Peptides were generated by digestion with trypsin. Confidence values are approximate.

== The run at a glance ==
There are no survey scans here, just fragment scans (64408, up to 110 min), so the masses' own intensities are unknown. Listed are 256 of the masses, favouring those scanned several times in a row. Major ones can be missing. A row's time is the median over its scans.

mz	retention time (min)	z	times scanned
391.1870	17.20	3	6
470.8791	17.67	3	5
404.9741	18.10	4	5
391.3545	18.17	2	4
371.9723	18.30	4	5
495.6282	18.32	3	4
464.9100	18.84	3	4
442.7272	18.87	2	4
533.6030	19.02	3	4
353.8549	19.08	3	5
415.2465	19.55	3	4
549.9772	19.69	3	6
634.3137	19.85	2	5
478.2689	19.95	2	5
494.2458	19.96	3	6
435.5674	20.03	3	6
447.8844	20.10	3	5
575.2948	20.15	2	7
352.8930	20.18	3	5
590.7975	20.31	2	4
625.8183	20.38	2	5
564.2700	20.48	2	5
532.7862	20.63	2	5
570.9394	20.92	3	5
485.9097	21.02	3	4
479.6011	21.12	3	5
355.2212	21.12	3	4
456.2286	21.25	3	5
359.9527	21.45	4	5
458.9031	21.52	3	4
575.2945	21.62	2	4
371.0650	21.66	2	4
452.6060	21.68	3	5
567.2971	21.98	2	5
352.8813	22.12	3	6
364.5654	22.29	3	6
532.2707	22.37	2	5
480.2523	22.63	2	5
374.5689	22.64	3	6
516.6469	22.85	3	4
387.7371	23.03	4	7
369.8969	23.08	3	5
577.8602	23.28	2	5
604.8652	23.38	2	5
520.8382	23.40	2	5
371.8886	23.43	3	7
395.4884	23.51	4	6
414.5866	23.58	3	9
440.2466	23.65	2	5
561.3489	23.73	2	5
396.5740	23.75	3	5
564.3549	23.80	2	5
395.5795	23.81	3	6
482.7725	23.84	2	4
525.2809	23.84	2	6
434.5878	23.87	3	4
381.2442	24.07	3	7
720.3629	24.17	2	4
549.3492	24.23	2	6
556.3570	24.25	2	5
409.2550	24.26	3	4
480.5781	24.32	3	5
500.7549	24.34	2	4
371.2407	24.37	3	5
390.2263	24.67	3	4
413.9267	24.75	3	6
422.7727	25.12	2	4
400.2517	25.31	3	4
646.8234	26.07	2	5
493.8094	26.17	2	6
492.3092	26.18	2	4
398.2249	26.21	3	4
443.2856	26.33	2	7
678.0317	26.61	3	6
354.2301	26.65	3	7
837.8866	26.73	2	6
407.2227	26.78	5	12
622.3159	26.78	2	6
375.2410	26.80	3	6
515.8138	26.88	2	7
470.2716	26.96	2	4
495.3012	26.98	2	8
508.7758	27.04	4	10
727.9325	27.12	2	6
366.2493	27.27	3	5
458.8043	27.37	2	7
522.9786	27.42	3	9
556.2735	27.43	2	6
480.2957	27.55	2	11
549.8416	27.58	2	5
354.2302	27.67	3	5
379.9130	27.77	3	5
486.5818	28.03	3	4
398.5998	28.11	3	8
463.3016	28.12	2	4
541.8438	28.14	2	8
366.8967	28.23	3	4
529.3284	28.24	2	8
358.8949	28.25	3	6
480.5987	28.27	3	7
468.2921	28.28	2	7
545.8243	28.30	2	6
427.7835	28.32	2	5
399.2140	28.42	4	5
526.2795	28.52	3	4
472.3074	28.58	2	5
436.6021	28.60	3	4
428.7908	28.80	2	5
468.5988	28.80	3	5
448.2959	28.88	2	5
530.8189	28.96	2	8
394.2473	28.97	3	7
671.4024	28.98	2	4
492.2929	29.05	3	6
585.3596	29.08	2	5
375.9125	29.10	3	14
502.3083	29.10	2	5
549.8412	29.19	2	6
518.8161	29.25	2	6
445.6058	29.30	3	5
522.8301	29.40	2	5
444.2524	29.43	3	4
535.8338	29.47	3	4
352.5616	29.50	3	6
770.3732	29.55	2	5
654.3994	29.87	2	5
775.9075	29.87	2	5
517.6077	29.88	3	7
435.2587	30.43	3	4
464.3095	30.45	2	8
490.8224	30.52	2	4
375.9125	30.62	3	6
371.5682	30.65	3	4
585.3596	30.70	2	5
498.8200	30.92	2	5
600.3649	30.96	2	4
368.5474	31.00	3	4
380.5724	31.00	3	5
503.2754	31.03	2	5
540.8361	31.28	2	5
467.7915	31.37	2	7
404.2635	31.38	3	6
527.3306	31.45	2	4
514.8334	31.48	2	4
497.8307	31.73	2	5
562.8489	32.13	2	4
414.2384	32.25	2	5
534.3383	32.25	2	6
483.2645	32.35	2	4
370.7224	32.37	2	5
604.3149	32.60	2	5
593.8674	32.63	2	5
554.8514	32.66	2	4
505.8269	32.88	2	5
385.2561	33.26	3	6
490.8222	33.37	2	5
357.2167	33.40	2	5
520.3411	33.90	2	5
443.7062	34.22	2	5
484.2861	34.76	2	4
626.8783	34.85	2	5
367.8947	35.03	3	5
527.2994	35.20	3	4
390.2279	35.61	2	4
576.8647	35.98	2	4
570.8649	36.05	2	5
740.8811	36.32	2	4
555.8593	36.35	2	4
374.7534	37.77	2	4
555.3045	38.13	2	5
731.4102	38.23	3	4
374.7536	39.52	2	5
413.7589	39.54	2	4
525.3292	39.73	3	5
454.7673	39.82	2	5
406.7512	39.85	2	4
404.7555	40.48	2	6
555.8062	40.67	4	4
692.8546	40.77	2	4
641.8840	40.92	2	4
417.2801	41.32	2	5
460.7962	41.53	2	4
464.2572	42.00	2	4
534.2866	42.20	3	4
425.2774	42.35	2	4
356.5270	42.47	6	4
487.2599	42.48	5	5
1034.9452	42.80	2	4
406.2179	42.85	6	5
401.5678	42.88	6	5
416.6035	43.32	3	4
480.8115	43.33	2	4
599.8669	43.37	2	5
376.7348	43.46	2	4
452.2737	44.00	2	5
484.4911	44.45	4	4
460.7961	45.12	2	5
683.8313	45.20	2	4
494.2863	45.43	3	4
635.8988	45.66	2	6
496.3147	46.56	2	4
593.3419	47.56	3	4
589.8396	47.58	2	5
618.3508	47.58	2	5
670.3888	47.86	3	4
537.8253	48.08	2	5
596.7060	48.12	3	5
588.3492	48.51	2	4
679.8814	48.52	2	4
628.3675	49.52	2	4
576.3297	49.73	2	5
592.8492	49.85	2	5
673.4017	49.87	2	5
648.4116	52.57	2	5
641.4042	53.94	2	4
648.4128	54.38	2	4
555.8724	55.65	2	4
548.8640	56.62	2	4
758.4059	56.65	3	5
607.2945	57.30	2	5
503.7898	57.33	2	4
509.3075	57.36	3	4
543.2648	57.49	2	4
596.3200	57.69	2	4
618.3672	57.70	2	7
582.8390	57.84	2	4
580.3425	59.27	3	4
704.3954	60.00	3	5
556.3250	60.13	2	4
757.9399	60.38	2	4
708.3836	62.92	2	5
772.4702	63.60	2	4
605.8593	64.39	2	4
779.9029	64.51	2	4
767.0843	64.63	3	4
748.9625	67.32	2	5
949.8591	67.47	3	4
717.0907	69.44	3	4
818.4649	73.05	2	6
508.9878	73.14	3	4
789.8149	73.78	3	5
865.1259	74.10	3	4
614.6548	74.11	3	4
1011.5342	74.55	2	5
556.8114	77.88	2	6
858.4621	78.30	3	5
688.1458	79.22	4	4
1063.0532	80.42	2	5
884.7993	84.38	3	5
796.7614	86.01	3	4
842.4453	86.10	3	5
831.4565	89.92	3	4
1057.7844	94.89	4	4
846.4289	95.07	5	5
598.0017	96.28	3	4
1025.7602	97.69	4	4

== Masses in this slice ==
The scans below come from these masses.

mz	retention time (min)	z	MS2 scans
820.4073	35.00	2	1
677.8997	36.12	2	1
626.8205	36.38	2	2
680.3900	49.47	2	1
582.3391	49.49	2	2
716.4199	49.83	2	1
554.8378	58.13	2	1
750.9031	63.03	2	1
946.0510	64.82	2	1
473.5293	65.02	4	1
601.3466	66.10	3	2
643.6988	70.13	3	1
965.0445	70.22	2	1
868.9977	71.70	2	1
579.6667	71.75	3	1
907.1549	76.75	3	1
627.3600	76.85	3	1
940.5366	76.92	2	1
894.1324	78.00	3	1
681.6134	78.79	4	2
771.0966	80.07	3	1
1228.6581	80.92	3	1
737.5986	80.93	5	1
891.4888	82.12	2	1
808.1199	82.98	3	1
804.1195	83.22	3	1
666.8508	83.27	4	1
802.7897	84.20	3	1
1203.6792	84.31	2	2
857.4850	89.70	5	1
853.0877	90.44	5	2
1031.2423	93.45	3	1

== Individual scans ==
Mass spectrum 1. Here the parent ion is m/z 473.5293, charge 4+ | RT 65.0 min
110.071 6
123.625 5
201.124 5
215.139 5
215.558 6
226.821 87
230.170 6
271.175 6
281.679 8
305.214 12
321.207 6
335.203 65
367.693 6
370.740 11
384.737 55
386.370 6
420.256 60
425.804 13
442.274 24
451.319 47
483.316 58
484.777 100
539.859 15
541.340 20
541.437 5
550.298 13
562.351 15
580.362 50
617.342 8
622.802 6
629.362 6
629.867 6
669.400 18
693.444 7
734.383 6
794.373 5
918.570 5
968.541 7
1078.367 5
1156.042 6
Top candidate: [+304.2071]-HVQVAEMVIEK[+304.2071], 0.99
Matched peaks:
110.071 6 immonium H
123.625 5 none
201.124 5 none
215.139 5 none
215.558 6 none
226.821 87 none
230.170 6 none
271.175 6 b2²⁺
281.679 8 y2-H2O²⁺
305.214 12 cleaved tag
321.207 6 none
335.203 65 b3²⁺
367.693 6 none
370.740 11 none
384.737 55 b4²⁺
386.370 6 none
420.256 60 b5²⁺
425.804 13 none
442.274 24 b1
451.319 47 y1
483.316 58 none
484.777 100 b6²⁺
539.859 15 none
541.340 20 b2
541.437 5 none
550.298 13 b7²⁺
562.351 15 y2-H2O
580.362 50 y2
617.342 8 none
622.802 6 none
629.362 6 none
629.867 6 none
669.400 18 b3
693.444 7 y3
734.383 6 none
794.373 5 none
918.570 5 none
968.541 7 b6
1078.367 5 none
1156.042 6 none

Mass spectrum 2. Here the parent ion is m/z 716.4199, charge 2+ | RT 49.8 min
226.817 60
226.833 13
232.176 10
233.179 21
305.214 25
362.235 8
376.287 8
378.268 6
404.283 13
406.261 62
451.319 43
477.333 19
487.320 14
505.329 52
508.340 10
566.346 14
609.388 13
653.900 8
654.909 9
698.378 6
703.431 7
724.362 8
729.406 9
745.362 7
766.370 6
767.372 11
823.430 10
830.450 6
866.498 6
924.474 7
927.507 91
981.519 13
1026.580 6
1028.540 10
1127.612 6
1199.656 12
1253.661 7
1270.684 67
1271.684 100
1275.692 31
Top candidate: [+304.2071]-TVPTYDK[+304.2071], 0.99
Matched peaks:
226.817 60 none
226.833 13 none
232.176 10 none
233.179 21 none
305.214 25 cleaved tag
362.235 8 none
376.287 8 none
378.268 6 a1
404.283 13 none
406.261 62 b1
451.319 43 y1
477.333 19 a2
487.320 14 b2-H2O
505.329 52 b2
508.340 10 none
566.346 14 y2
609.388 13 none
653.900 8 none
654.909 9 none
698.378 6 none
703.431 7 b4
724.362 8 none
729.406 9 y3
745.362 7 none
766.370 6 none
767.372 11 none
823.430 10 none
830.450 6 y4
866.498 6 b5
924.474 7 none
927.507 91 y5
981.519 13 b6
1026.580 6 y6
1028.540 10 none
1127.612 6 none
1199.656 12 none
1253.661 7 none
1270.684 67 none
1271.684 100 none
1275.692 31 none

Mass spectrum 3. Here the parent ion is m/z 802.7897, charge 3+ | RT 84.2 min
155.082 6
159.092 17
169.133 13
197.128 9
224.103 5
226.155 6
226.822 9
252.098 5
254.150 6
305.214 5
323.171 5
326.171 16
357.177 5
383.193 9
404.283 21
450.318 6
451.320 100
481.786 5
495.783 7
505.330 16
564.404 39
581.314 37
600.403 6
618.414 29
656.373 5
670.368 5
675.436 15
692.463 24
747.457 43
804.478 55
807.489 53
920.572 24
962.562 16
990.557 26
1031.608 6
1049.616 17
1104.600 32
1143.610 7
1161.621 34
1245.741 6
Top candidate: [+304.2071]-VTIEGWNGPVEIDQIK[+304.2071], 0.99
Matched peaks:
155.082 6 int GP
159.092 17 immonium W
169.133 13 int PV-CO
197.128 9 int PV
224.103 5 none
226.155 6 none
226.822 9 none
252.098 5 none
254.150 6 int GPV
305.214 5 cleaved tag
323.171 5 none
326.171 16 int PVE
357.177 5 int IDQ
383.193 9 int GPVE
404.283 21 b1
450.318 6 none
451.320 100 y1
481.786 5 none
495.783 7 none
505.330 16 b2
564.404 39 y2
581.314 37 none
600.403 6 b3-H2O
618.414 29 b3
656.373 5 none
670.368 5 none
675.436 15 y3-NH3
692.463 24 y3
747.457 43 b4
804.478 55 b5
807.489 53 y4
920.572 24 y5
962.562 16 a6
990.557 26 b6
1031.608 6 y6-H2O
1049.616 17 y6
1104.600 32 b7
1143.610 7 b8-H2O
1161.621 34 b8
1245.741 6 y8

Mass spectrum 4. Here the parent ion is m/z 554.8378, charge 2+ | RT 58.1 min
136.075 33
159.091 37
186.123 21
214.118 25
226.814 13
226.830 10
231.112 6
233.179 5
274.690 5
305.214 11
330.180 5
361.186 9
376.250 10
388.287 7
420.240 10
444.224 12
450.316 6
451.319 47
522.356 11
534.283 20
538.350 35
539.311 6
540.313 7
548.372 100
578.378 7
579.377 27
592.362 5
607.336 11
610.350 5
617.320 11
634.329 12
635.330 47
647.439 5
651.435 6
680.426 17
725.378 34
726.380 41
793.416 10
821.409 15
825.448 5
Top candidate: NVFTVPK[+304.2071], 0.98
Matched peaks:
136.075 33 none
159.091 37 none
186.123 21 a2
214.118 25 b2
226.814 13 none
226.830 10 none
231.112 6 none
233.179 5 none
274.690 5 none
305.214 11 cleaved tag
330.180 5 none
361.186 9 b3
376.250 10 none
388.287 7 none
420.240 10 none
444.224 12 b4-H2O
450.316 6 none
451.319 47 y1
522.356 11 none
534.283 20 none
538.350 35 none
539.311 6 none
540.313 7 none
548.372 100 y2
578.378 7 none
579.377 27 none
592.362 5 none
607.336 11 none
610.350 5 none
617.320 11 none
634.329 12 none
635.330 47 none
647.439 5 y3
651.435 6 none
680.426 17 none
725.378 34 none
726.380 41 none
793.416 10 none
821.409 15 none
825.448 5 none

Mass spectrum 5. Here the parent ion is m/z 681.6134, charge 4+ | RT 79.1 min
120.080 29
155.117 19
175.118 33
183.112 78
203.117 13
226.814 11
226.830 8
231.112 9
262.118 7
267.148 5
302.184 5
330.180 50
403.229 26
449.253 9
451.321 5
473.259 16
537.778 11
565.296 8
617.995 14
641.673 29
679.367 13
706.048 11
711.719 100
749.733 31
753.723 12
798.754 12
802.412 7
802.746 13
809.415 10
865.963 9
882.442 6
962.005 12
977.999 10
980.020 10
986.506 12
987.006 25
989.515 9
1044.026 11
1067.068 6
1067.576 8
Top candidate: no peptide assigned

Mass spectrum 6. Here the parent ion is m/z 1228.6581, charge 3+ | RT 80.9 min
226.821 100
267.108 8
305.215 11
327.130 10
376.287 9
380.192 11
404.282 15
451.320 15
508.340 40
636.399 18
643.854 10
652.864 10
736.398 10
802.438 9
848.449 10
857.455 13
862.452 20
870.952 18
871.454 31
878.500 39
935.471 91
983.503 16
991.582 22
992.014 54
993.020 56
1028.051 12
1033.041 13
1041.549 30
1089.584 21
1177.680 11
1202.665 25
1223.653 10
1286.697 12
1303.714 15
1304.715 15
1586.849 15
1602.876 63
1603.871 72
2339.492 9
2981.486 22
Top candidate: [+304.2071]-VENNTLNLTWNHELVPGGDVSVINQQGK[+304.2071], 0.99
Matched peaks:
226.821 100 none
267.108 8 int HE
305.215 11 cleaved tag
327.130 10 int PGGD
376.287 9 a1
380.192 11 int HEL
404.282 15 b1
451.320 15 y1
508.340 40 y2
636.399 18 y3
643.854 10 none
652.864 10 none
736.398 10 none
802.438 9 none
848.449 10 none
857.455 13 none
862.452 20 b5
870.952 18 b12²⁺
871.454 31 b12²⁺ isotope
878.500 39 y5
935.471 91 b13²⁺
983.503 16 b14-NH3²⁺
991.582 22 y6
992.014 54 b14²⁺
993.020 56 none
1028.051 12 none
1033.041 13 b15-NH3²⁺
1041.549 30 b15²⁺
1089.584 21 b7
1177.680 11 y8
1202.665 25 b8
1223.653 10 none
1286.697 12 b9-NH3
1303.714 15 b9
1304.715 15 b9 isotope
1586.849 15 none
1602.876 63 y13
1603.871 72 y13 isotope
2339.492 9 none
2981.486 22 none

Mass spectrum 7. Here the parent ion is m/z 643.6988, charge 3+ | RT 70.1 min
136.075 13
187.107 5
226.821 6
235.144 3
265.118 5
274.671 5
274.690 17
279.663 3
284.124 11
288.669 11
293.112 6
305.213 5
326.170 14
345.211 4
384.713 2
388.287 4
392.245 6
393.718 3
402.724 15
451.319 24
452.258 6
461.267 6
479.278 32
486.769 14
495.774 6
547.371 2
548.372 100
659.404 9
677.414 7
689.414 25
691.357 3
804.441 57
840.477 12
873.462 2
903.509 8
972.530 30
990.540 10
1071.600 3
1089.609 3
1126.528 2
Top candidate: [+304.2071]-SSPLDVSVYEPK[+304.2071], 0.99
Matched peaks:
136.075 13 immonium Y
187.107 5 int VS
226.821 6 none
235.144 3 none
265.118 5 int YE-CO
274.671 5 none
274.690 17 y2²⁺
279.663 3 none
284.124 11 none
288.669 11 none
293.112 6 int YE
305.213 5 cleaved tag
326.170 14 int PLD
345.211 4 none
384.713 2 none
388.287 4 none
392.245 6 b1
393.718 3 none
402.724 15 none
451.319 24 y1
452.258 6 none
461.267 6 b2-H2O
479.278 32 b2
486.769 14 none
495.774 6 none
547.371 2 none
548.372 100 y2
659.404 9 y3-H2O
677.414 7 y3
689.414 25 b4
691.357 3 none
804.441 57 b5
840.477 12 y4
873.462 2 none
903.509 8 b6
972.530 30 b7-H2O
990.540 10 b7
1071.600 3 b8-H2O
1089.609 3 b8
1126.528 2 none

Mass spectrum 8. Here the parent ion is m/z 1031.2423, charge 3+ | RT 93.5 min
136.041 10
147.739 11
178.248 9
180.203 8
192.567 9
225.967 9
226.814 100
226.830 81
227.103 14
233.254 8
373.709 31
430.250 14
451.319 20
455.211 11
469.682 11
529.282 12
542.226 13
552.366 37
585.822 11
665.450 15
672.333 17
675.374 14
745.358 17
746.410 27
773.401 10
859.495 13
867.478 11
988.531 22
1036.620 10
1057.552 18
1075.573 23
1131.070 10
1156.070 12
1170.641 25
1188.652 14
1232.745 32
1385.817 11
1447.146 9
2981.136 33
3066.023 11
Top candidate: [+304.2071]-NANAALESLPEFANLPVEELITK[+304.2071], 0.99
Matched peaks:
136.041 10 none
147.739 11 none
178.248 9 none
180.203 8 none
192.567 9 none
225.967 9 none
226.814 100 none
226.830 81 none
227.103 14 none
233.254 8 none
373.709 31 none
430.250 14 none
451.319 20 y1
455.211 11 int PVEE
469.682 11 none
529.282 12 none
542.226 13 none
552.366 37 y2
585.822 11 none
665.450 15 y3
672.333 17 int PEFANL
675.374 14 b4
745.358 17 none
746.410 27 b5
773.401 10 none
859.495 13 b6
867.478 11 none
988.531 22 b7
1036.620 10 y6
1057.552 18 b8-H2O
1075.573 23 b8
1131.070 10 none
1156.070 12 none
1170.641 25 b9-H2O
1188.652 14 b9
1232.745 32 y8
1385.817 11 none
1447.146 9 none
2981.136 33 none
3066.023 11 none

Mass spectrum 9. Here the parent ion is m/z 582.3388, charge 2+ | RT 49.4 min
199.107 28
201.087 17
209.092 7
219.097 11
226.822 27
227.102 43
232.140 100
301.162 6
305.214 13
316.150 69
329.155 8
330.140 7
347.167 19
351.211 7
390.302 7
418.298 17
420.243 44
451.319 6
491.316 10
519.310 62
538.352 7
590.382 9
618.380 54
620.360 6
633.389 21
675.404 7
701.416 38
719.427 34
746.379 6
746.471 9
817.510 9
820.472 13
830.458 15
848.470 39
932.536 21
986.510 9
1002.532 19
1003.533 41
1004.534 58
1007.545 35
Top candidate: [+304.2071]-ITNLAN[+0.9840]GR, 0.99
Matched peaks:
199.107 28 none
201.087 17 none
209.092 7 none
219.097 11 none
226.822 27 none
227.102 43 none
232.140 100 y2
301.162 6 none
305.214 13 cleaved tag
316.150 69 none
329.155 8 y3-H2O
330.140 7 y3-NH3
347.167 19 y3
351.211 7 none
390.302 7 a1
418.298 17 b1
420.243 44 none
451.319 6 none
491.316 10 none
519.310 62 none
538.352 7 none
590.382 9 none
618.380 54 none
620.360 6 none
633.389 21 b3
675.404 7 none
701.416 38 none
719.427 34 none
746.379 6 y7
746.471 9 b4
817.510 9 b5
820.472 13 none
830.458 15 none
848.470 39 none
932.536 21 b6
986.510 9 none
1002.532 19 none
1003.533 41 none
1004.534 58 none
1007.545 35 none

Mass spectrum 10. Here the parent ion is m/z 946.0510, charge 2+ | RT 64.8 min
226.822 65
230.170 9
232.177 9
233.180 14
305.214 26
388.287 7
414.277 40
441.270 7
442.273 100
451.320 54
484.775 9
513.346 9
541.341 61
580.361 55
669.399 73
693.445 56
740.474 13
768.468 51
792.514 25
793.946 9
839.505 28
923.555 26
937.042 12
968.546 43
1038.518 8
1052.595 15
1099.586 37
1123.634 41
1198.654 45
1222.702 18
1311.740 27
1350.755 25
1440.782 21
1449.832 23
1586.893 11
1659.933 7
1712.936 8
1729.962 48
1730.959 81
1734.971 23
The same neutral mass as scan 1, in a different charge state and at about the same time. The peaks in common include that scan's b1, b2, b3, b6, b6²⁺, y1, y2 and y3.
Top candidate: [+304.2071]-HVQVAEMVIEK[+304.2071], 0.99
Matched peaks:
226.822 65 none
230.170 9 none
232.177 9 none
233.180 14 none
305.214 26 cleaved tag
388.287 7 none
414.277 40 a1
441.270 7 none
442.273 100 b1
451.320 54 y1
484.775 9 b6²⁺
513.346 9 a2
541.341 61 b2
580.361 55 y2
669.399 73 b3
693.445 56 y3
740.474 13 a4
768.468 51 b4
792.514 25 y4
793.946 9 none
839.505 28 b5
923.555 26 y5
937.042 12 precursor-H2O²⁺
968.546 43 b6
1038.518 8 none
1052.595 15 y6
1099.586 37 b7
1123.634 41 y7
1198.654 45 b8
1222.702 18 y8
1311.740 27 b9
1350.755 25 y9
1440.782 21 b10
1449.832 23 y10
1586.893 11 none
1659.933 7 none
1712.936 8 none
1729.962 48 none
1730.959 81 none
1734.971 23 none

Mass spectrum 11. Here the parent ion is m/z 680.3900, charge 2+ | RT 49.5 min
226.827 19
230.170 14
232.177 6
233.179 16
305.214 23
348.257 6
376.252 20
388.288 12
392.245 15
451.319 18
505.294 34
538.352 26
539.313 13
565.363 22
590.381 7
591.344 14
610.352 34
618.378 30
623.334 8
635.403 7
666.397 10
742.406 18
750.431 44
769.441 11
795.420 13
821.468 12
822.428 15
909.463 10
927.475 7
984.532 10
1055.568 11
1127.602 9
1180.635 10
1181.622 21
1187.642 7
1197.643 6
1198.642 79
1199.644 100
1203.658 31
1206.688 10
Top candidate: [+304.2071]-SFAPN[+0.9840]SK[+304.2071], 0.98
Matched peaks:
226.827 19 none
230.170 14 none
232.177 6 none
233.179 16 none
305.214 23 cleaved tag
348.257 6 none
376.252 20 none
388.288 12 none
392.245 15 b1
451.319 18 y1
505.294 34 none
538.352 26 y2
539.313 13 b2
565.363 22 none
590.381 7 none
591.344 14 none
610.352 34 b3
618.378 30 none
623.334 8 none
635.403 7 none
666.397 10 none
742.406 18 none
750.431 44 y4
769.441 11 none
795.420 13 none
821.468 12 y5
822.428 15 b5
909.463 10 b6
927.475 7 none
984.532 10 none
1055.568 11 none
1127.602 9 none
1180.635 10 none
1181.622 21 none
1187.642 7 none
1197.643 6 none
1198.642 79 none
1199.644 100 none
1203.658 31 none
1206.688 10 none

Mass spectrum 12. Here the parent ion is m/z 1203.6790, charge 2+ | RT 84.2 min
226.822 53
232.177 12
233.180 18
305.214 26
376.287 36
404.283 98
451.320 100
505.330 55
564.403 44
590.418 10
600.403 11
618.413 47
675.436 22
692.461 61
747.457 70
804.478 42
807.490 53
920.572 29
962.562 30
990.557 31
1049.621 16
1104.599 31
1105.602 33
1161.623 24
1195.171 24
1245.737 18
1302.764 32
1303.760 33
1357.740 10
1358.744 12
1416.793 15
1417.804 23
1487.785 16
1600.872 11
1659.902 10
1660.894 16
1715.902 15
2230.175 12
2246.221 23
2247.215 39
Same neutral mass as scan 3, at another charge and at about the same time. Shared peaks include that scan's b8, y1, y2, y3, y4, y5, y6 and y8.
Top candidate: [+304.2071]-VTIEGWNGPVEIDQIK[+304.2071], 0.99
Matched peaks:
226.822 53 none
232.177 12 none
233.180 18 none
305.214 26 cleaved tag
376.287 36 a1
404.283 98 b1
451.320 100 y1
505.330 55 b2
564.403 44 y2
590.418 10 a3
600.403 11 b3-H2O
618.413 47 b3
675.436 22 y3-NH3
692.461 61 y3
747.457 70 b4
804.478 42 b5
807.490 53 y4
920.572 29 y5
962.562 30 a6
990.557 31 b6
1049.621 16 y6
1104.599 31 b7
1105.602 33 b7 isotope
1161.623 24 b8
1195.171 24 precursor-NH3²⁺
1245.737 18 y8
1302.764 32 y9
1303.760 33 y9 isotope
1357.740 10 b10
1358.744 12 b10 isotope
1416.793 15 y10
1417.804 23 y10 isotope
1487.785 16 none
1600.872 11 none
1659.902 10 y12
1660.894 16 y12 isotope
1715.902 15 none
2230.175 12 none
2246.221 23 none
2247.215 39 none

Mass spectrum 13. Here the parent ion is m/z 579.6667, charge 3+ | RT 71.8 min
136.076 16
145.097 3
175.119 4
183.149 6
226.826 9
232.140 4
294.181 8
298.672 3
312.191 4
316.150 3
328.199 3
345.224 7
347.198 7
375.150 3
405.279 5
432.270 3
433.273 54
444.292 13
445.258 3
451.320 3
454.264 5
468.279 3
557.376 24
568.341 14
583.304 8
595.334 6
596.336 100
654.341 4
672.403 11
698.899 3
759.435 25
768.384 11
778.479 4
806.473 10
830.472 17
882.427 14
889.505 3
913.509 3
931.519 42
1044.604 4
Top candidate: [+304.2071]-QYPITASDIVIGR, 0.99
Matched peaks:
136.076 16 immonium Y
145.097 3 none
175.119 4 y1
183.149 6 none
226.826 9 none
232.140 4 y2
294.181 8 int PIT-H2O
298.672 3 none
312.191 4 int PIT
316.150 3 int SDI
328.199 3 y3-NH3
345.224 7 y3
347.198 7 none
375.150 3 int TASD
405.279 5 a1
432.270 3 none
433.273 54 b1
444.292 13 y4
445.258 3 none
451.320 3 none
454.264 5 none
468.279 3 none
557.376 24 y5
568.341 14 a2
583.304 8 none
595.334 6 none
596.336 100 b2
654.341 4 none
672.403 11 y6
698.899 3 none
759.435 25 y7
768.384 11 none
778.479 4 a4
806.473 10 b4
830.472 17 y8
882.427 14 none
889.505 3 b5-H2O
913.509 3 y9-H2O
931.519 42 y9
1044.604 4 y10

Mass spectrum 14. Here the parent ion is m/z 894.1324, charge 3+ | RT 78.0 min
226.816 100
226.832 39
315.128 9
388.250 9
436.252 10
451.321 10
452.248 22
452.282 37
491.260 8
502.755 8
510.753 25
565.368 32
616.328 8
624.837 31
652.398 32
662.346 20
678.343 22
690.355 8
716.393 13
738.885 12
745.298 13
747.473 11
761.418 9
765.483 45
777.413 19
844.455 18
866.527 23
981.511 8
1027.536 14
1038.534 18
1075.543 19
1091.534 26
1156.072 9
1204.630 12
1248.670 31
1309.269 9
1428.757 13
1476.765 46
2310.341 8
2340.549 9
Top candidate: [+304.2071]-M[+15.9949]PEVNEAIPMPLGHGALEIGER, 0.99
Matched peaks:
226.816 100 none
226.832 39 none
315.128 9 int NEA
388.250 9 none
436.252 10 none
451.321 10 none
452.248 22 b1
452.282 37 none
491.260 8 y9²⁺
502.755 8 none
510.753 25 none
565.368 32 none
616.328 8 y12-NH3²⁺
624.837 31 y12²⁺
652.398 32 none
662.346 20 none
678.343 22 b3
690.355 8 y13²⁺
716.393 13 y6
738.885 12 y14²⁺
745.298 13 none
747.473 11 none
761.418 9 none
765.483 45 none
777.413 19 b4
844.455 18 y8
866.527 23 none
981.511 8 y9
1027.536 14 b7-CH4SO
1038.534 18 y10
1075.543 19 none
1091.534 26 b7
1156.072 9 none
1204.630 12 b8
1248.670 31 y12
1309.269 9 none
1428.757 13 none
1476.765 46 y14
2310.341 8 none
2340.549 9 none

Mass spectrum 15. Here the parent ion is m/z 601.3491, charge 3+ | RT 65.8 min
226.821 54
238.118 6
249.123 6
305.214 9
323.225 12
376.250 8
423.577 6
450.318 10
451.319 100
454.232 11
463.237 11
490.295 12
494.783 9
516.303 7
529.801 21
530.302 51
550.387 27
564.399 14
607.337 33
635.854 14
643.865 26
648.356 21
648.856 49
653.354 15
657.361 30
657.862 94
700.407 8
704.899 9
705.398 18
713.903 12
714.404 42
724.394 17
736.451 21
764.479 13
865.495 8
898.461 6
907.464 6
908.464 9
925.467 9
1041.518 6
Top candidate: [+304.2071]-ANYANSIAEIK[+304.2071], 0.99
Matched peaks:
226.821 54 none
238.118 6 none
249.123 6 none
305.214 9 cleaved tag
323.225 12 none
376.250 8 b1
423.577 6 none
450.318 10 none
451.319 100 y1
454.232 11 none
463.237 11 none
490.295 12 b2
494.783 9 none
516.303 7 none
529.801 21 none
530.302 51 none
550.387 27 none
564.399 14 y2
607.337 33 none
635.854 14 none
643.865 26 none
648.356 21 y9-NH3²⁺
648.856 49 none
653.354 15 b3
657.361 30 none
657.862 94 none
700.407 8 none
704.899 9 y10-H2O²⁺
705.398 18 none
713.903 12 y10²⁺
714.404 42 none
724.394 17 b4
736.451 21 none
764.479 13 y4
865.495 8 none
898.461 6 none
907.464 6 b6-H2O
908.464 9 none
925.467 9 b6
1041.518 6 none

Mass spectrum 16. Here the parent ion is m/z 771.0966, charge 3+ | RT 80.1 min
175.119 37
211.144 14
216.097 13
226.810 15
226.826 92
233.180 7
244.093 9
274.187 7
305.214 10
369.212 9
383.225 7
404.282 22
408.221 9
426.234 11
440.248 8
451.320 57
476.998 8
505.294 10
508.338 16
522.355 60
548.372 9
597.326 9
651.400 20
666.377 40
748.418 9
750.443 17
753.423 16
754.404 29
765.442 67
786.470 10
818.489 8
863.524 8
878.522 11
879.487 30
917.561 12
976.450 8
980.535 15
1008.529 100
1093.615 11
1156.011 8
Top candidate: [+304.2071]-VFDVNEPLSQINQ[+0.9840]AK[+304.2071], 0.98
Matched peaks:
175.119 37 none
211.144 14 int PL
216.097 13 int SQ
226.810 15 none
226.826 92 none
233.180 7 none
244.093 9 int NE
274.187 7 none
305.214 10 cleaved tag
369.212 9 none
383.225 7 y4²⁺
404.282 22 b1
408.221 9 none
426.234 11 int PLSQ
440.248 8 none
451.320 57 y1
476.998 8 none
505.294 10 none
508.338 16 none
522.355 60 y2
548.372 9 none
597.326 9 none
651.400 20 y3
666.377 40 b3
748.418 9 y4-NH3
750.443 17 none
753.423 16 none
754.404 29 none
765.442 67 b4
786.470 10 none
818.489 8 none
863.524 8 none
878.522 11 y5
879.487 30 b5
917.561 12 none
976.450 8 none
980.535 15 a6
1008.529 100 b6
1093.615 11 y7
1156.011 8 none

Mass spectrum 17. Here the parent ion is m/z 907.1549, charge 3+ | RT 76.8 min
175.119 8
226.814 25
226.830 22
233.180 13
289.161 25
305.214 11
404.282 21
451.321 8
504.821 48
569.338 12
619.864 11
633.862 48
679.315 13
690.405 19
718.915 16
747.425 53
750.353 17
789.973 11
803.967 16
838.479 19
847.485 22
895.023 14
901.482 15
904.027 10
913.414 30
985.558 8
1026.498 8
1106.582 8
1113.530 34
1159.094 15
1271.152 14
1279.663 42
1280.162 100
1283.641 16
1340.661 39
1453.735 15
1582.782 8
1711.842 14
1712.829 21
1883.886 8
Top candidate: [+304.2071]-VK[+304.2071]GDEELGGISIYAFNENR, 0.99
Matched peaks:
175.119 8 y1
226.814 25 none
226.830 22 none
233.180 13 none
289.161 25 y2
305.214 11 cleaved tag
404.282 21 b1
451.321 8 none
504.821 48 b4²⁺
569.338 12 b5²⁺
619.864 11 none
633.862 48 b6²⁺
679.315 13 y5
690.405 19 b7²⁺
718.915 16 b8²⁺
747.425 53 b9²⁺
750.353 17 y6
789.973 11 none
803.967 16 b10²⁺
838.479 19 b11-H2O²⁺
847.485 22 b11²⁺
895.023 14 b12-H2O²⁺
901.482 15 precursor-NH3³⁺
904.027 10 b12²⁺
913.414 30 y7
985.558 8 b13²⁺
1026.498 8 y8
1106.582 8 none
1113.530 34 y9
1159.094 15 none
1271.152 14 none
1279.663 42 none
1280.162 100 none
1283.641 16 y11
1340.661 39 y12
1453.735 15 y13
1582.782 8 y14
1711.842 14 none
1712.829 21 none
1883.886 8 y17

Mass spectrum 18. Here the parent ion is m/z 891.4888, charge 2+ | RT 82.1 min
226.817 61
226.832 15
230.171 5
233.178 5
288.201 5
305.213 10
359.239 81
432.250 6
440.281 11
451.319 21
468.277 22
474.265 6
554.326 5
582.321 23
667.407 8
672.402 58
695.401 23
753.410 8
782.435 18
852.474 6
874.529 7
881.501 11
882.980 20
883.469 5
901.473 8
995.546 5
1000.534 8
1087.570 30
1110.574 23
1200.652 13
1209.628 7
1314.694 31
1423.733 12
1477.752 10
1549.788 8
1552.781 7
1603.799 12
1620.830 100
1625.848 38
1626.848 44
Top candidate: [+304.2071]-YNISVNDVVDAIR, 0.99
Matched peaks:
226.817 61 none
226.832 15 none
230.171 5 none
233.178 5 none
288.201 5 y2
305.213 10 cleaved tag
359.239 81 y3
432.250 6 none
440.281 11 a1
451.319 21 none
468.277 22 b1
474.265 6 y4
554.326 5 a2
582.321 23 b2
667.407 8 a3
672.402 58 y6
695.401 23 b3
753.410 8 none
782.435 18 b4
852.474 6 none
874.529 7 none
881.501 11 b5
882.980 20 precursor-NH3²⁺
883.469 5 y8-H2O
901.473 8 y8
995.546 5 b6
1000.534 8 y9
1087.570 30 y10
1110.574 23 b7
1200.652 13 y11
1209.628 7 b8
1314.694 31 y12
1423.733 12 b10
1477.752 10 b11-NH3
1549.788 8 none
1552.781 7 none
1603.799 12 none
1620.830 100 none
1625.848 38 none
1626.848 44 none

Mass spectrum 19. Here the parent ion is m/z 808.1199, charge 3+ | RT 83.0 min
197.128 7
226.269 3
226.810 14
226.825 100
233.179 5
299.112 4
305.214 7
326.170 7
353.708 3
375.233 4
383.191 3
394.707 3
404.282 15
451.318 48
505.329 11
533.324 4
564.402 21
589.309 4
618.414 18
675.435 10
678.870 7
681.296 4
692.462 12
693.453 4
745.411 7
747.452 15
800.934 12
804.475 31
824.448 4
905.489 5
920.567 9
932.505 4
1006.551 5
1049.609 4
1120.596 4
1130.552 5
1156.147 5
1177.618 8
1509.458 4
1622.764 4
Compared with scan 3, the neutral mass is about 15.99 Da heavier. Shared peaks include scan 3's b3, b4, b5, y1, y2, y3, y5 and y6. Shifted by that mass: that scan's b6 to 1006.551, b7 to 1120.596, b8 to 1177.618.
Top candidate: [+304.2071]-VTIEGW[+15.9949]NGPVEIDQIK[+304.2071], 0.90
Matched peaks:
197.128 7 int PV
226.269 3 none
226.810 14 none
226.825 100 none
233.179 5 none
299.112 4 none
305.214 7 cleaved tag
326.170 7 int PVE
353.708 3 none
375.233 4 none
383.191 3 int GPVE
394.707 3 none
404.282 15 b1
451.318 48 y1
505.329 11 b2
533.324 4 none
564.402 21 y2
589.309 4 none
618.414 18 b3
675.435 10 y3-NH3
678.870 7 none
681.296 4 none
692.462 12 y3
693.453 4 none
745.411 7 none
747.452 15 b4
800.934 12 y11-H2O²⁺
804.475 31 b5
824.448 4 none
905.489 5 none
920.567 9 y5
932.505 4 none
1006.551 5 b6
1049.609 4 y6
1120.596 4 b7
1130.552 5 none
1156.147 5 none
1177.618 8 b8
1509.458 4 none
1622.764 4 none

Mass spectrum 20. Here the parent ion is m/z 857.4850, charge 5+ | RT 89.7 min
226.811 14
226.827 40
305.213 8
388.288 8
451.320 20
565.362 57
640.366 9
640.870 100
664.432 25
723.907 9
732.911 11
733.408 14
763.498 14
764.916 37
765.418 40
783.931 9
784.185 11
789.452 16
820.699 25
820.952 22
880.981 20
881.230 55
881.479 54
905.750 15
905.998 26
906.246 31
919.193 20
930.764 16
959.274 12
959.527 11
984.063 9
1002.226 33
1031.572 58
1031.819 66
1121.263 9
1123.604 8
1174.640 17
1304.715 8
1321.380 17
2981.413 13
Top candidate: [+304.2071]-EAVEK[+304.2071]DPSIVFAAIEK[+304.2071]DPEQFIEVVNK[+304.2071] with a sodium ion in place of a proton (+21.982 Da); the site is not settled, 0.40
Matched peaks:
226.811 14 none
226.827 40 none
305.213 8 cleaved tag
388.288 8 none
451.320 20 y1
565.362 57 y2
640.366 9 none
640.870 100 b6²⁺
664.432 25 y3
723.907 9 b8-H2O²⁺
732.911 11 b8²⁺
733.408 14 b4
763.498 14 y4
764.916 37 y10²⁺
765.418 40 y10²⁺ isotope
783.931 9 none
784.185 11 none
789.452 16 b9²⁺
820.699 25 none
820.952 22 none
880.981 20 none
881.230 55 none
881.479 54 none
905.750 15 none
905.998 26 none
906.246 31 none
919.193 20 b17³⁺
930.764 16 none
959.274 12 none
959.527 11 none
984.063 9 none
1002.226 33 none
1031.572 58 none
1031.819 66 none
1121.263 9 none
1123.604 8 none
1174.640 17 none
1304.715 8 none
1321.380 17 none
2981.413 13 none

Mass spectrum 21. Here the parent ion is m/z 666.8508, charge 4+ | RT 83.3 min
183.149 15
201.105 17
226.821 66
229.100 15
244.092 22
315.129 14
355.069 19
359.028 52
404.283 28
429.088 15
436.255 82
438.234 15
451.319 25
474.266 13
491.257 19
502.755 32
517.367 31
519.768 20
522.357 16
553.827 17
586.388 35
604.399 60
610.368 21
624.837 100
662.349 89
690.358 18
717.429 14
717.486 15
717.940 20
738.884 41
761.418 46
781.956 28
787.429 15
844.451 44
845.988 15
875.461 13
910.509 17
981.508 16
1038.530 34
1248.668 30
Compared with scan 14, this peptide measures about 16.00 Da lighter. Recurring here: scan 14's y8, y9, y9²⁺, y10, y12, y12²⁺, y13²⁺ and y14²⁺. Moved by the same mass: that scan's b1 to 436.255, b3 to 662.349, b4 to 761.418.
Top candidate: [+304.2071]-MPEVNEAIPMPLGHGALEIGER, 0.99
Matched peaks:
183.149 15 none
201.105 17 int PM-CO
226.821 66 none
229.100 15 int PM
244.092 22 int NE
315.129 14 int NEA
355.069 19 none
359.028 52 none
404.283 28 none
429.088 15 none
436.255 82 b1
438.234 15 none
451.319 25 none
474.266 13 y4
491.257 19 y9²⁺
502.755 32 none
517.367 31 none
519.768 20 y10²⁺
522.357 16 none
553.827 17 none
586.388 35 none
604.399 60 none
610.368 21 none
624.837 100 y12²⁺
662.349 89 b3
690.358 18 y13²⁺
717.429 14 none
717.486 15 none
717.940 20 none
738.884 41 y14²⁺
761.418 46 b4
781.956 28 none
787.429 15 y7
844.451 44 y8
845.988 15 none
875.461 13 b5
910.509 17 none
981.508 16 y9
1038.530 34 y10
1248.668 30 y12

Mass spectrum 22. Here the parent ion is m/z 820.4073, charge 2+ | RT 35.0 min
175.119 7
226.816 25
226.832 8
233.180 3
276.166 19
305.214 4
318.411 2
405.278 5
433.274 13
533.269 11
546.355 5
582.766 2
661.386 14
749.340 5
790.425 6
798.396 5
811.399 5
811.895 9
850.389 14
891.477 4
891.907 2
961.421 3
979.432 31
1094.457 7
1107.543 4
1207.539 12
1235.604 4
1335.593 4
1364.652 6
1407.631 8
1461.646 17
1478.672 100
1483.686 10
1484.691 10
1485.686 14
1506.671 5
Top candidate: [+304.2071]-QLDETSQ[+0.9840]QETR, 0.95
Matched peaks:
175.119 7 y1
226.816 25 none
226.832 8 none
233.180 3 none
276.166 19 y2
305.214 4 cleaved tag
318.411 2 none
405.278 5 a1
433.274 13 b1
533.269 11 y4
546.355 5 b2
582.766 2 none
661.386 14 b3
749.340 5 y6
790.425 6 b4
798.396 5 none
811.399 5 precursor-H2O²⁺
811.895 9 precursor-NH3²⁺
850.389 14 y7
891.477 4 b5
891.907 2 none
961.421 3 y8-H2O
979.432 31 y8
1094.457 7 y9
1107.543 4 b7
1207.539 12 y10
1235.604 4 b8
1335.593 4 none
1364.652 6 b9
1407.631 8 none
1461.646 17 none
1478.672 100 none
1483.686 10 none
1484.691 10 none
1485.686 14 none
1506.671 5 none

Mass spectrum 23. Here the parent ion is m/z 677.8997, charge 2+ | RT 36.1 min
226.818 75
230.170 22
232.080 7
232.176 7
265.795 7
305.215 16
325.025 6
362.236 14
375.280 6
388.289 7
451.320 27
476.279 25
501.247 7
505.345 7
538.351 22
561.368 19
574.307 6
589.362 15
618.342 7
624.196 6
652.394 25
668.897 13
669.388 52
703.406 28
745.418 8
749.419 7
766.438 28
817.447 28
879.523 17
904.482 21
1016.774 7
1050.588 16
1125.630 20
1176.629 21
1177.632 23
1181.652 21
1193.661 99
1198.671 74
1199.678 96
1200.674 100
Top candidate: [+304.2071]-GNLNNSK[+304.2071], 0.99
Matched peaks:
226.818 75 none
230.170 22 none
232.080 7 none
232.176 7 none
265.795 7 none
305.215 16 cleaved tag
325.025 6 none
362.236 14 b1
375.280 6 none
388.289 7 none
451.320 27 y1
476.279 25 b2
501.247 7 none
505.345 7 none
538.351 22 y2
561.368 19 a3
574.307 6 none
589.362 15 b3
618.342 7 none
624.196 6 none
652.394 25 y3
668.897 13 precursor-H2O²⁺
669.388 52 precursor-NH3²⁺
703.406 28 b4
745.418 8 none
749.419 7 y4-NH3
766.438 28 y4
817.447 28 b5
879.523 17 y5
904.482 21 b6
1016.774 7 none
1050.588 16 none
1125.630 20 none
1176.629 21 none
1177.632 23 none
1181.652 21 none
1193.661 99 none
1198.671 74 none
1199.678 96 none
1200.674 100 none

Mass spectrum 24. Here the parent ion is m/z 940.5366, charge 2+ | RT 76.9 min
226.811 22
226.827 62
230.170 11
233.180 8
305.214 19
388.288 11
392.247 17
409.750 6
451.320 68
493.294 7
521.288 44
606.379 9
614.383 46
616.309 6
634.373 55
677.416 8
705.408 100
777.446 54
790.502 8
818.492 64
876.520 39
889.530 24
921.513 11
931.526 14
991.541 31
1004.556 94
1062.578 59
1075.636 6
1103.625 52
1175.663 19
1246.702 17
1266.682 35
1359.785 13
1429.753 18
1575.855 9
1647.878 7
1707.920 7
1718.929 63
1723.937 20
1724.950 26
Top candidate: [+304.2071]-SELAIADVYYK[+304.2071], 0.99
Matched peaks:
226.811 22 none
226.827 62 none
230.170 11 none
233.180 8 none
305.214 19 cleaved tag
388.288 11 none
392.247 17 b1
409.750 6 none
451.320 68 y1
493.294 7 a2
521.288 44 b2
606.379 9 a3
614.383 46 y2
616.309 6 none
634.373 55 b3
677.416 8 a4
705.408 100 b4
777.446 54 y3
790.502 8 a5
818.492 64 b5
876.520 39 y4
889.530 24 b6
921.513 11 none
931.526 14 precursor-H2O²⁺
991.541 31 y5
1004.556 94 b7
1062.578 59 y6
1075.636 6 a8
1103.625 52 b8
1175.663 19 y7
1246.702 17 y8
1266.682 35 b9
1359.785 13 y9
1429.753 18 b10
1575.855 9 none
1647.878 7 none
1707.920 7 none
1718.929 63 none
1723.937 20 none
1724.950 26 none

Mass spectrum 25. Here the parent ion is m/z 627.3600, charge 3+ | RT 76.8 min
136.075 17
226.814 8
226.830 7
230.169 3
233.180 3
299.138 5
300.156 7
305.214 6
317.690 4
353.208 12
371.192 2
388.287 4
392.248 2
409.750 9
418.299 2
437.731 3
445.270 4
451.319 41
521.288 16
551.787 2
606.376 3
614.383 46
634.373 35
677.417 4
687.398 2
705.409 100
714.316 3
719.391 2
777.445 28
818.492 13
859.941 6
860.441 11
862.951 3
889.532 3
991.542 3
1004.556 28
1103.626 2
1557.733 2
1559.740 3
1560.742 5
The same neutral mass as scan 24, in a different charge state and at about the same time. Recurring here: scan 24's b5, b6, b7, b8, y1, y2, y3 and y5.
Top candidate: [+304.2071]-SELAIADVYYK[+304.2071], 0.99
Matched peaks:
136.075 17 immonium Y
226.814 8 none
226.830 7 none
230.169 3 none
233.180 3 none
299.138 5 none
300.156 7 int IAD
305.214 6 cleaved tag
317.690 4 none
353.208 12 none
371.192 2 int AIAD
388.287 4 none
392.248 2 b1
409.750 9 none
418.299 2 none
437.731 3 none
445.270 4 none
451.319 41 y1
521.288 16 b2
551.787 2 none
606.376 3 a3
614.383 46 y2
634.373 35 b3
677.417 4 a4
687.398 2 b4-H2O
705.409 100 b4
714.316 3 none
719.391 2 none
777.445 28 y3
818.492 13 b5
859.941 6 none
860.441 11 none
862.951 3 none
889.532 3 b6
991.542 3 y5
1004.556 28 b7
1103.626 2 b8
1557.733 2 none
1559.740 3 none
1560.742 5 none

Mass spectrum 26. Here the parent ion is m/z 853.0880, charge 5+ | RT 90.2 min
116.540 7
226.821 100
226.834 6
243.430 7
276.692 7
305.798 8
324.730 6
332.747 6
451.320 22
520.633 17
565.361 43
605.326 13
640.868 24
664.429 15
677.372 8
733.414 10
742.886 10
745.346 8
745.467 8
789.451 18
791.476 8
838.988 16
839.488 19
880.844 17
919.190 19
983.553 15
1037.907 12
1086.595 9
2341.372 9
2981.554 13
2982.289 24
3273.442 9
Top candidate: [+304.2071]-EAVEK[+304.2071]DPSIVFAAIEK[+304.2071]DPEQFIEVVNK[+304.2071], 0.90
Matched peaks:
116.540 7 none
226.821 100 none
226.834 6 none
243.430 7 none
276.692 7 none
305.798 8 none
324.730 6 none
332.747 6 none
451.320 22 y1
520.633 17 none
565.361 43 y2
605.326 13 none
640.868 24 b6²⁺
664.429 15 y3
677.372 8 int EK[+304.2071]D
733.414 10 none
742.886 10 none
745.346 8 none
745.467 8 none
789.451 18 b9²⁺
791.476 8 none
838.988 16 b10²⁺
839.488 19 b10²⁺ isotope
880.844 17 b16³⁺
919.190 19 b17³⁺
983.553 15 b13²⁺
1037.907 12 none
1086.595 9 none
2341.372 9 none
2981.554 13 none
2982.289 24 none
3273.442 9 none

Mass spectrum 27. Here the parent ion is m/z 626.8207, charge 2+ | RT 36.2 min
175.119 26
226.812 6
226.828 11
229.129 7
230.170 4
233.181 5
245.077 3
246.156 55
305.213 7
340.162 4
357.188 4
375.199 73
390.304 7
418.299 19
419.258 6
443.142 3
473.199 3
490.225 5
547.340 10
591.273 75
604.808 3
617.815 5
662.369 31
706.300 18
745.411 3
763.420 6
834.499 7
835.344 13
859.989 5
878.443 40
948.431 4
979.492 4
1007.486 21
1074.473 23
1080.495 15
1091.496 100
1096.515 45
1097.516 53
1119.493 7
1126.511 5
Top candidate: [+304.2071]-IEDTDEAR, 0.99
Matched peaks:
175.119 26 y1
226.812 6 none
226.828 11 none
229.129 7 y2-NH3
230.170 4 none
233.181 5 none
245.077 3 int ED
246.156 55 y2
305.213 7 cleaved tag
340.162 4 none
357.188 4 y3-H2O
375.199 73 y3
390.304 7 a1
418.299 19 b1
419.258 6 none
443.142 3 none
473.199 3 y4-NH3
490.225 5 y4
547.340 10 b2
591.273 75 y5
604.808 3 none
617.815 5 precursor-H2O²⁺
662.369 31 b3
706.300 18 y6
745.411 3 b4-H2O
763.420 6 b4
834.499 7 none
835.344 13 y7
859.989 5 none
878.443 40 b5
948.431 4 none
979.492 4 a6
1007.486 21 b6
1074.473 23 none
1080.495 15 none
1091.496 100 none
1096.515 45 none
1097.516 53 none
1119.493 7 none
1126.511 5 none

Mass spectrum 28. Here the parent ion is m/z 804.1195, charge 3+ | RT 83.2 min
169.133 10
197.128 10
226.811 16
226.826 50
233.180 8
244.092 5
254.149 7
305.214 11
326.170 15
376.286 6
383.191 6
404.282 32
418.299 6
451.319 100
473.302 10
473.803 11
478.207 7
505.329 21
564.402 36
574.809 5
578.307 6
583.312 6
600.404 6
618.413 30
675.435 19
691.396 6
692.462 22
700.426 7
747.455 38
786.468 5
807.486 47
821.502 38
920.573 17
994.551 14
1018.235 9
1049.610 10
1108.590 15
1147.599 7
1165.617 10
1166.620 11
Compared with scan 3, the neutral mass is about 3.99 Da heavier. The peaks in common include that scan's b3, b4, y1, y2, y3, y4, y5 and y6. Moved by the same mass: that scan's b6 to 994.551, b7 to 1108.590, b8 to 1165.617.
Top candidate: [+304.2071]-VTIEGW[+3.9949]NGPVEIDQIK[+304.2071], 0.90
Matched peaks:
169.133 10 int PV-CO
197.128 10 int PV
226.811 16 none
226.826 50 none
233.180 8 none
244.092 5 int DQ
254.149 7 int GPV
305.214 11 cleaved tag
326.170 15 int PVE
376.286 6 a1
383.191 6 int GPVE
404.282 32 b1
418.299 6 none
451.319 100 y1
473.302 10 none
473.803 11 none
478.207 7 none
505.329 21 b2
564.402 36 y2
574.809 5 none
578.307 6 none
583.312 6 none
600.404 6 b3-H2O
618.413 30 b3
675.435 19 y3-NH3
691.396 6 none
692.462 22 y3
700.426 7 none
747.455 38 b4
786.468 5 b5-H2O
807.486 47 y4
821.502 38 none
920.573 17 y5
994.551 14 b6
1018.235 9 none
1049.610 10 y6
1108.590 15 b7
1147.599 7 b8-H2O
1165.617 10 b8
1166.620 11 b8 isotope

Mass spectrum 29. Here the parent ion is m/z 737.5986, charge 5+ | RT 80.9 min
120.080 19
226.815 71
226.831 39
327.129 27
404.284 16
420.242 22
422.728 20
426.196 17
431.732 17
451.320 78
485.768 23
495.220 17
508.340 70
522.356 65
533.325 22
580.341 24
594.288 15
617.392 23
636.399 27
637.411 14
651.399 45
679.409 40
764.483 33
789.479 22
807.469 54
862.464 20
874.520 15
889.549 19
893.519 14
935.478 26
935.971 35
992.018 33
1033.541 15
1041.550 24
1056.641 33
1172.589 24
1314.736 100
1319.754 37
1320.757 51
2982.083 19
Same neutral mass as scan 6, at another charge and at about the same time. Shared peaks include scan 6's b1, b5, b13²⁺, b14²⁺, b15²⁺, y1, y2 and y3.
Top candidate: [+304.2071]-VENNTLNLTWNHELVPGGDVSVINQQGK[+304.2071], 0.90
Matched peaks:
120.080 19 none
226.815 71 none
226.831 39 none
327.129 27 int PGGD
404.284 16 b1
420.242 22 none
422.728 20 none
426.196 17 int PGGDV
431.732 17 none
451.320 78 y1
485.768 23 none
495.220 17 none
508.340 70 y2
522.356 65 none
533.325 22 b2
580.341 24 y8-H2O²⁺
594.288 15 none
617.392 23 none
636.399 27 y3
637.411 14 none
651.399 45 none
679.409 40 none
764.483 33 none
789.479 22 none
807.469 54 none
862.464 20 b5
874.520 15 none
889.549 19 none
893.519 14 none
935.478 26 b13²⁺
935.971 35 none
992.018 33 b14²⁺
1033.541 15 none
1041.550 24 b15²⁺
1056.641 33 none
1172.589 24 none
1314.736 100 none
1319.754 37 none
1320.757 51 none
2982.083 19 none
Likely co-fragmented peptide: [+304.2071]-FQVQYDSFELEAK[+304.2071], charge 3, m/z 738.06; its peaks: 522.356 y2; 651.399 y3; 679.409 b3; 764.483 y4; 807.469 b4; 1172.589 b7

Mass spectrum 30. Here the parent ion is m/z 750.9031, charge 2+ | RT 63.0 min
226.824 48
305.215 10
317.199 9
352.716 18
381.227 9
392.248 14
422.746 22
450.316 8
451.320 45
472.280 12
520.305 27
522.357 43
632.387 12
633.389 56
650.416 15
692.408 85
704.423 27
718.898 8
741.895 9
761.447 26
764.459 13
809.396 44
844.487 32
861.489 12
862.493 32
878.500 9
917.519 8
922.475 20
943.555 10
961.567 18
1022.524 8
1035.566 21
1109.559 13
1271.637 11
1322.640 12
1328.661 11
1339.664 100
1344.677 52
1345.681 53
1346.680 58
Top candidate: [+304.2071]-SSGSADLLFSGR, 0.90
Matched peaks:
226.824 48 none
305.215 10 cleaved tag
317.199 9 none
352.716 18 none
381.227 9 none
392.248 14 b1
422.746 22 none
450.316 8 none
451.320 45 none
472.280 12 none
520.305 27 none
522.357 43 none
632.387 12 none
633.389 56 none
650.416 15 none
692.408 85 y6
704.423 27 none
718.898 8 none
741.895 9 precursor-H2O²⁺
761.447 26 none
764.459 13 none
809.396 44 b6
844.487 32 none
861.489 12 none
862.493 32 none
878.500 9 none
917.519 8 none
922.475 20 b7
943.555 10 none
961.567 18 none
1022.524 8 y10
1035.566 21 b8
1109.559 13 y11
1271.637 11 none
1322.640 12 none
1328.661 11 none
1339.664 100 none
1344.677 52 none
1345.681 53 none
1346.680 58 none
Likely co-fragmented peptide: [+304.2071]-SGALAGTVLNDANNQAK[+304.2071], charge 3, m/z 751.42; its peaks: 451.320 y1; 520.305 b3; 522.357 y2; 633.389 b4; 650.416 y3; 704.423 b5; 761.447 b6; 764.459 y4; 862.493 b7; 878.500 y5; 961.567 b8

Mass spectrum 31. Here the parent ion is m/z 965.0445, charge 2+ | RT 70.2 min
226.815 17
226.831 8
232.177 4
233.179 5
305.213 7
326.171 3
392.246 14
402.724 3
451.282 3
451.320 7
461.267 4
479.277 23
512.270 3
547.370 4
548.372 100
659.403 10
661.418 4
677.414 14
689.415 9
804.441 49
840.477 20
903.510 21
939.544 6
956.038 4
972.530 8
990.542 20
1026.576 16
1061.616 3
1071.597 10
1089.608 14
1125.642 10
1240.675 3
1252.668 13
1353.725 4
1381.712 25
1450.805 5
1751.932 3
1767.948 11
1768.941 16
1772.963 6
The same neutral mass as scan 7, at another charge and at about the same time. Recurring here: scan 7's b5, b6, b7, b8, y1, y2, y3 and y4.
Top candidate: [+304.2071]-SSPLDVSVYEPK[+304.2071], 0.99
Matched peaks:
226.815 17 none
226.831 8 none
232.177 4 none
233.179 5 none
305.213 7 cleaved tag
326.171 3 int PLD
392.246 14 b1
402.724 3 none
451.282 3 a2
451.320 7 y1
461.267 4 b2-H2O
479.277 23 b2
512.270 3 int PLDVS
547.370 4 none
548.372 100 y2
659.403 10 y3-H2O
661.418 4 a4
677.414 14 y3
689.415 9 b4
804.441 49 b5
840.477 20 y4
903.510 21 b6
939.544 6 y5
956.038 4 precursor-H2O²⁺
972.530 8 b7-H2O
990.542 20 b7
1026.576 16 y6
1061.616 3 a8
1071.597 10 b8-H2O
1089.608 14 b8
1125.642 10 y7
1240.675 3 y8
1252.668 13 b9
1353.725 4 a10
1381.712 25 b10
1450.805 5 y10
1751.932 3 none
1767.948 11 none
1768.941 16 none
1772.963 6 none

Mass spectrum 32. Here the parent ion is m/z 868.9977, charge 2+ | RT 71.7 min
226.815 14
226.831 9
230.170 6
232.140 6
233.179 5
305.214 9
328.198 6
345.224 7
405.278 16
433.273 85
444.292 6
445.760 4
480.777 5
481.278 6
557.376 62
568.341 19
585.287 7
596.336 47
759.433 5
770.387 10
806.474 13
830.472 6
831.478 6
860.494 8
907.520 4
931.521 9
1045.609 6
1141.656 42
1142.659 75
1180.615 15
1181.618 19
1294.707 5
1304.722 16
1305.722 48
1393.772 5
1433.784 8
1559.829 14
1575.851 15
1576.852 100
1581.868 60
Same neutral mass as scan 13, in a different charge state and at about the same time. Recurring here: that scan's b4, y2, y3, y4, y5, y7, y8 and y9.
Top candidate: [+304.2071]-QYPITASDIVIGR, 0.99
Matched peaks:
226.815 14 none
226.831 9 none
230.170 6 none
232.140 6 y2
233.179 5 none
305.214 9 cleaved tag
328.198 6 y3-NH3
345.224 7 y3
405.278 16 a1
433.273 85 b1
444.292 6 y4
445.760 4 none
480.777 5 none
481.278 6 none
557.376 62 y5
568.341 19 a2
585.287 7 int PITASD
596.336 47 b2
759.433 5 y7
770.387 10 none
806.474 13 b4
830.472 6 y8
831.478 6 y8 isotope
860.494 8 none
907.520 4 b5
931.521 9 y9
1045.609 6 none
1141.656 42 y11
1142.659 75 none
1180.615 15 b8
1181.618 19 b8 isotope
1294.707 5 none
1304.722 16 y12
1305.722 48 none
1393.772 5 none
1433.784 8 none
1559.829 14 none
1575.851 15 none
1576.852 100 none
1581.868 60 none

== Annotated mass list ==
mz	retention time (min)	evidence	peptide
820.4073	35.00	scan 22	[+304.2071]-QLDETSQ[+0.9840]QETR
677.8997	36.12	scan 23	[+304.2071]-GNLNNSK[+304.2071]
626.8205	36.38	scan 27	[+304.2071]-IEDTDEAR
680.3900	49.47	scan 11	[+304.2071]-SFAPN[+0.9840]SK[+304.2071]
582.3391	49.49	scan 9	[+304.2071]-ITNLAN[+0.9840]GR
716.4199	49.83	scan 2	[+304.2071]-TVPTYDK[+304.2071]
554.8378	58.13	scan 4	NVFTVPK[+304.2071]
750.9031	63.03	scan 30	[+304.2071]-SSGSADLLFSGR
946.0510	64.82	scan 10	[+304.2071]-HVQVAEMVIEK[+304.2071]
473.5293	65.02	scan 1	[+304.2071]-HVQVAEMVIEK[+304.2071]
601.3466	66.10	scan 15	[+304.2071]-ANYANSIAEIK[+304.2071]
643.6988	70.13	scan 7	[+304.2071]-SSPLDVSVYEPK[+304.2071]
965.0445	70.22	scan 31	[+304.2071]-SSPLDVSVYEPK[+304.2071]
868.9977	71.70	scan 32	[+304.2071]-QYPITASDIVIGR
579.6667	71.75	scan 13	[+304.2071]-QYPITASDIVIGR
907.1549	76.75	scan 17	[+304.2071]-VK[+304.2071]GDEELGGISIYAFNENR
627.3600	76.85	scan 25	[+304.2071]-SELAIADVYYK[+304.2071]
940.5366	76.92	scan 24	[+304.2071]-SELAIADVYYK[+304.2071]
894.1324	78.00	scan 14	[+304.2071]-M[+15.9949]PEVNEAIPMPLGHGALEIGER
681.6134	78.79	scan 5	unlabelled
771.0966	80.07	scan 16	[+304.2071]-VFDVNEPLSQINQ[+0.9840]AK[+304.2071]
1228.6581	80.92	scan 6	[+304.2071]-VENNTLNLTWNHELVPGGDVSVINQQGK[+304.2071]
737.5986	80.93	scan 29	[+304.2071]-VENNTLNLTWNHELVPGGDVSVINQQGK[+304.2071]
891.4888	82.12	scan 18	[+304.2071]-YNISVNDVVDAIR
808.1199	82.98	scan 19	[+304.2071]-VTIEGW[+15.9949]NGPVEIDQIK[+304.2071]
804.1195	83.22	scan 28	[+304.2071]-VTIEGW[+3.9949]NGPVEIDQIK[+304.2071]
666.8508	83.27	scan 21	[+304.2071]-MPEVNEAIPMPLGHGALEIGER
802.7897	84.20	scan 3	[+304.2071]-VTIEGWNGPVEIDQIK[+304.2071]
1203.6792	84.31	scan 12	[+304.2071]-VTIEGWNGPVEIDQIK[+304.2071]
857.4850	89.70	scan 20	[+304.2071]-EAVEK[+304.2071]DPSIVFAAIEK[+304.2071]DPEQFIEVVNK[+304.2071] plus a sodium ion in place of a proton (+21.982 Da), site not determined (only a guess)
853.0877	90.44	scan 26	[+304.2071]-EAVEK[+304.2071]DPSIVFAAIEK[+304.2071]DPEQFIEVVNK[+304.2071]
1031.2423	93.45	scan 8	[+304.2071]-NANAALESLPEFANLPVEELITK[+304.2071]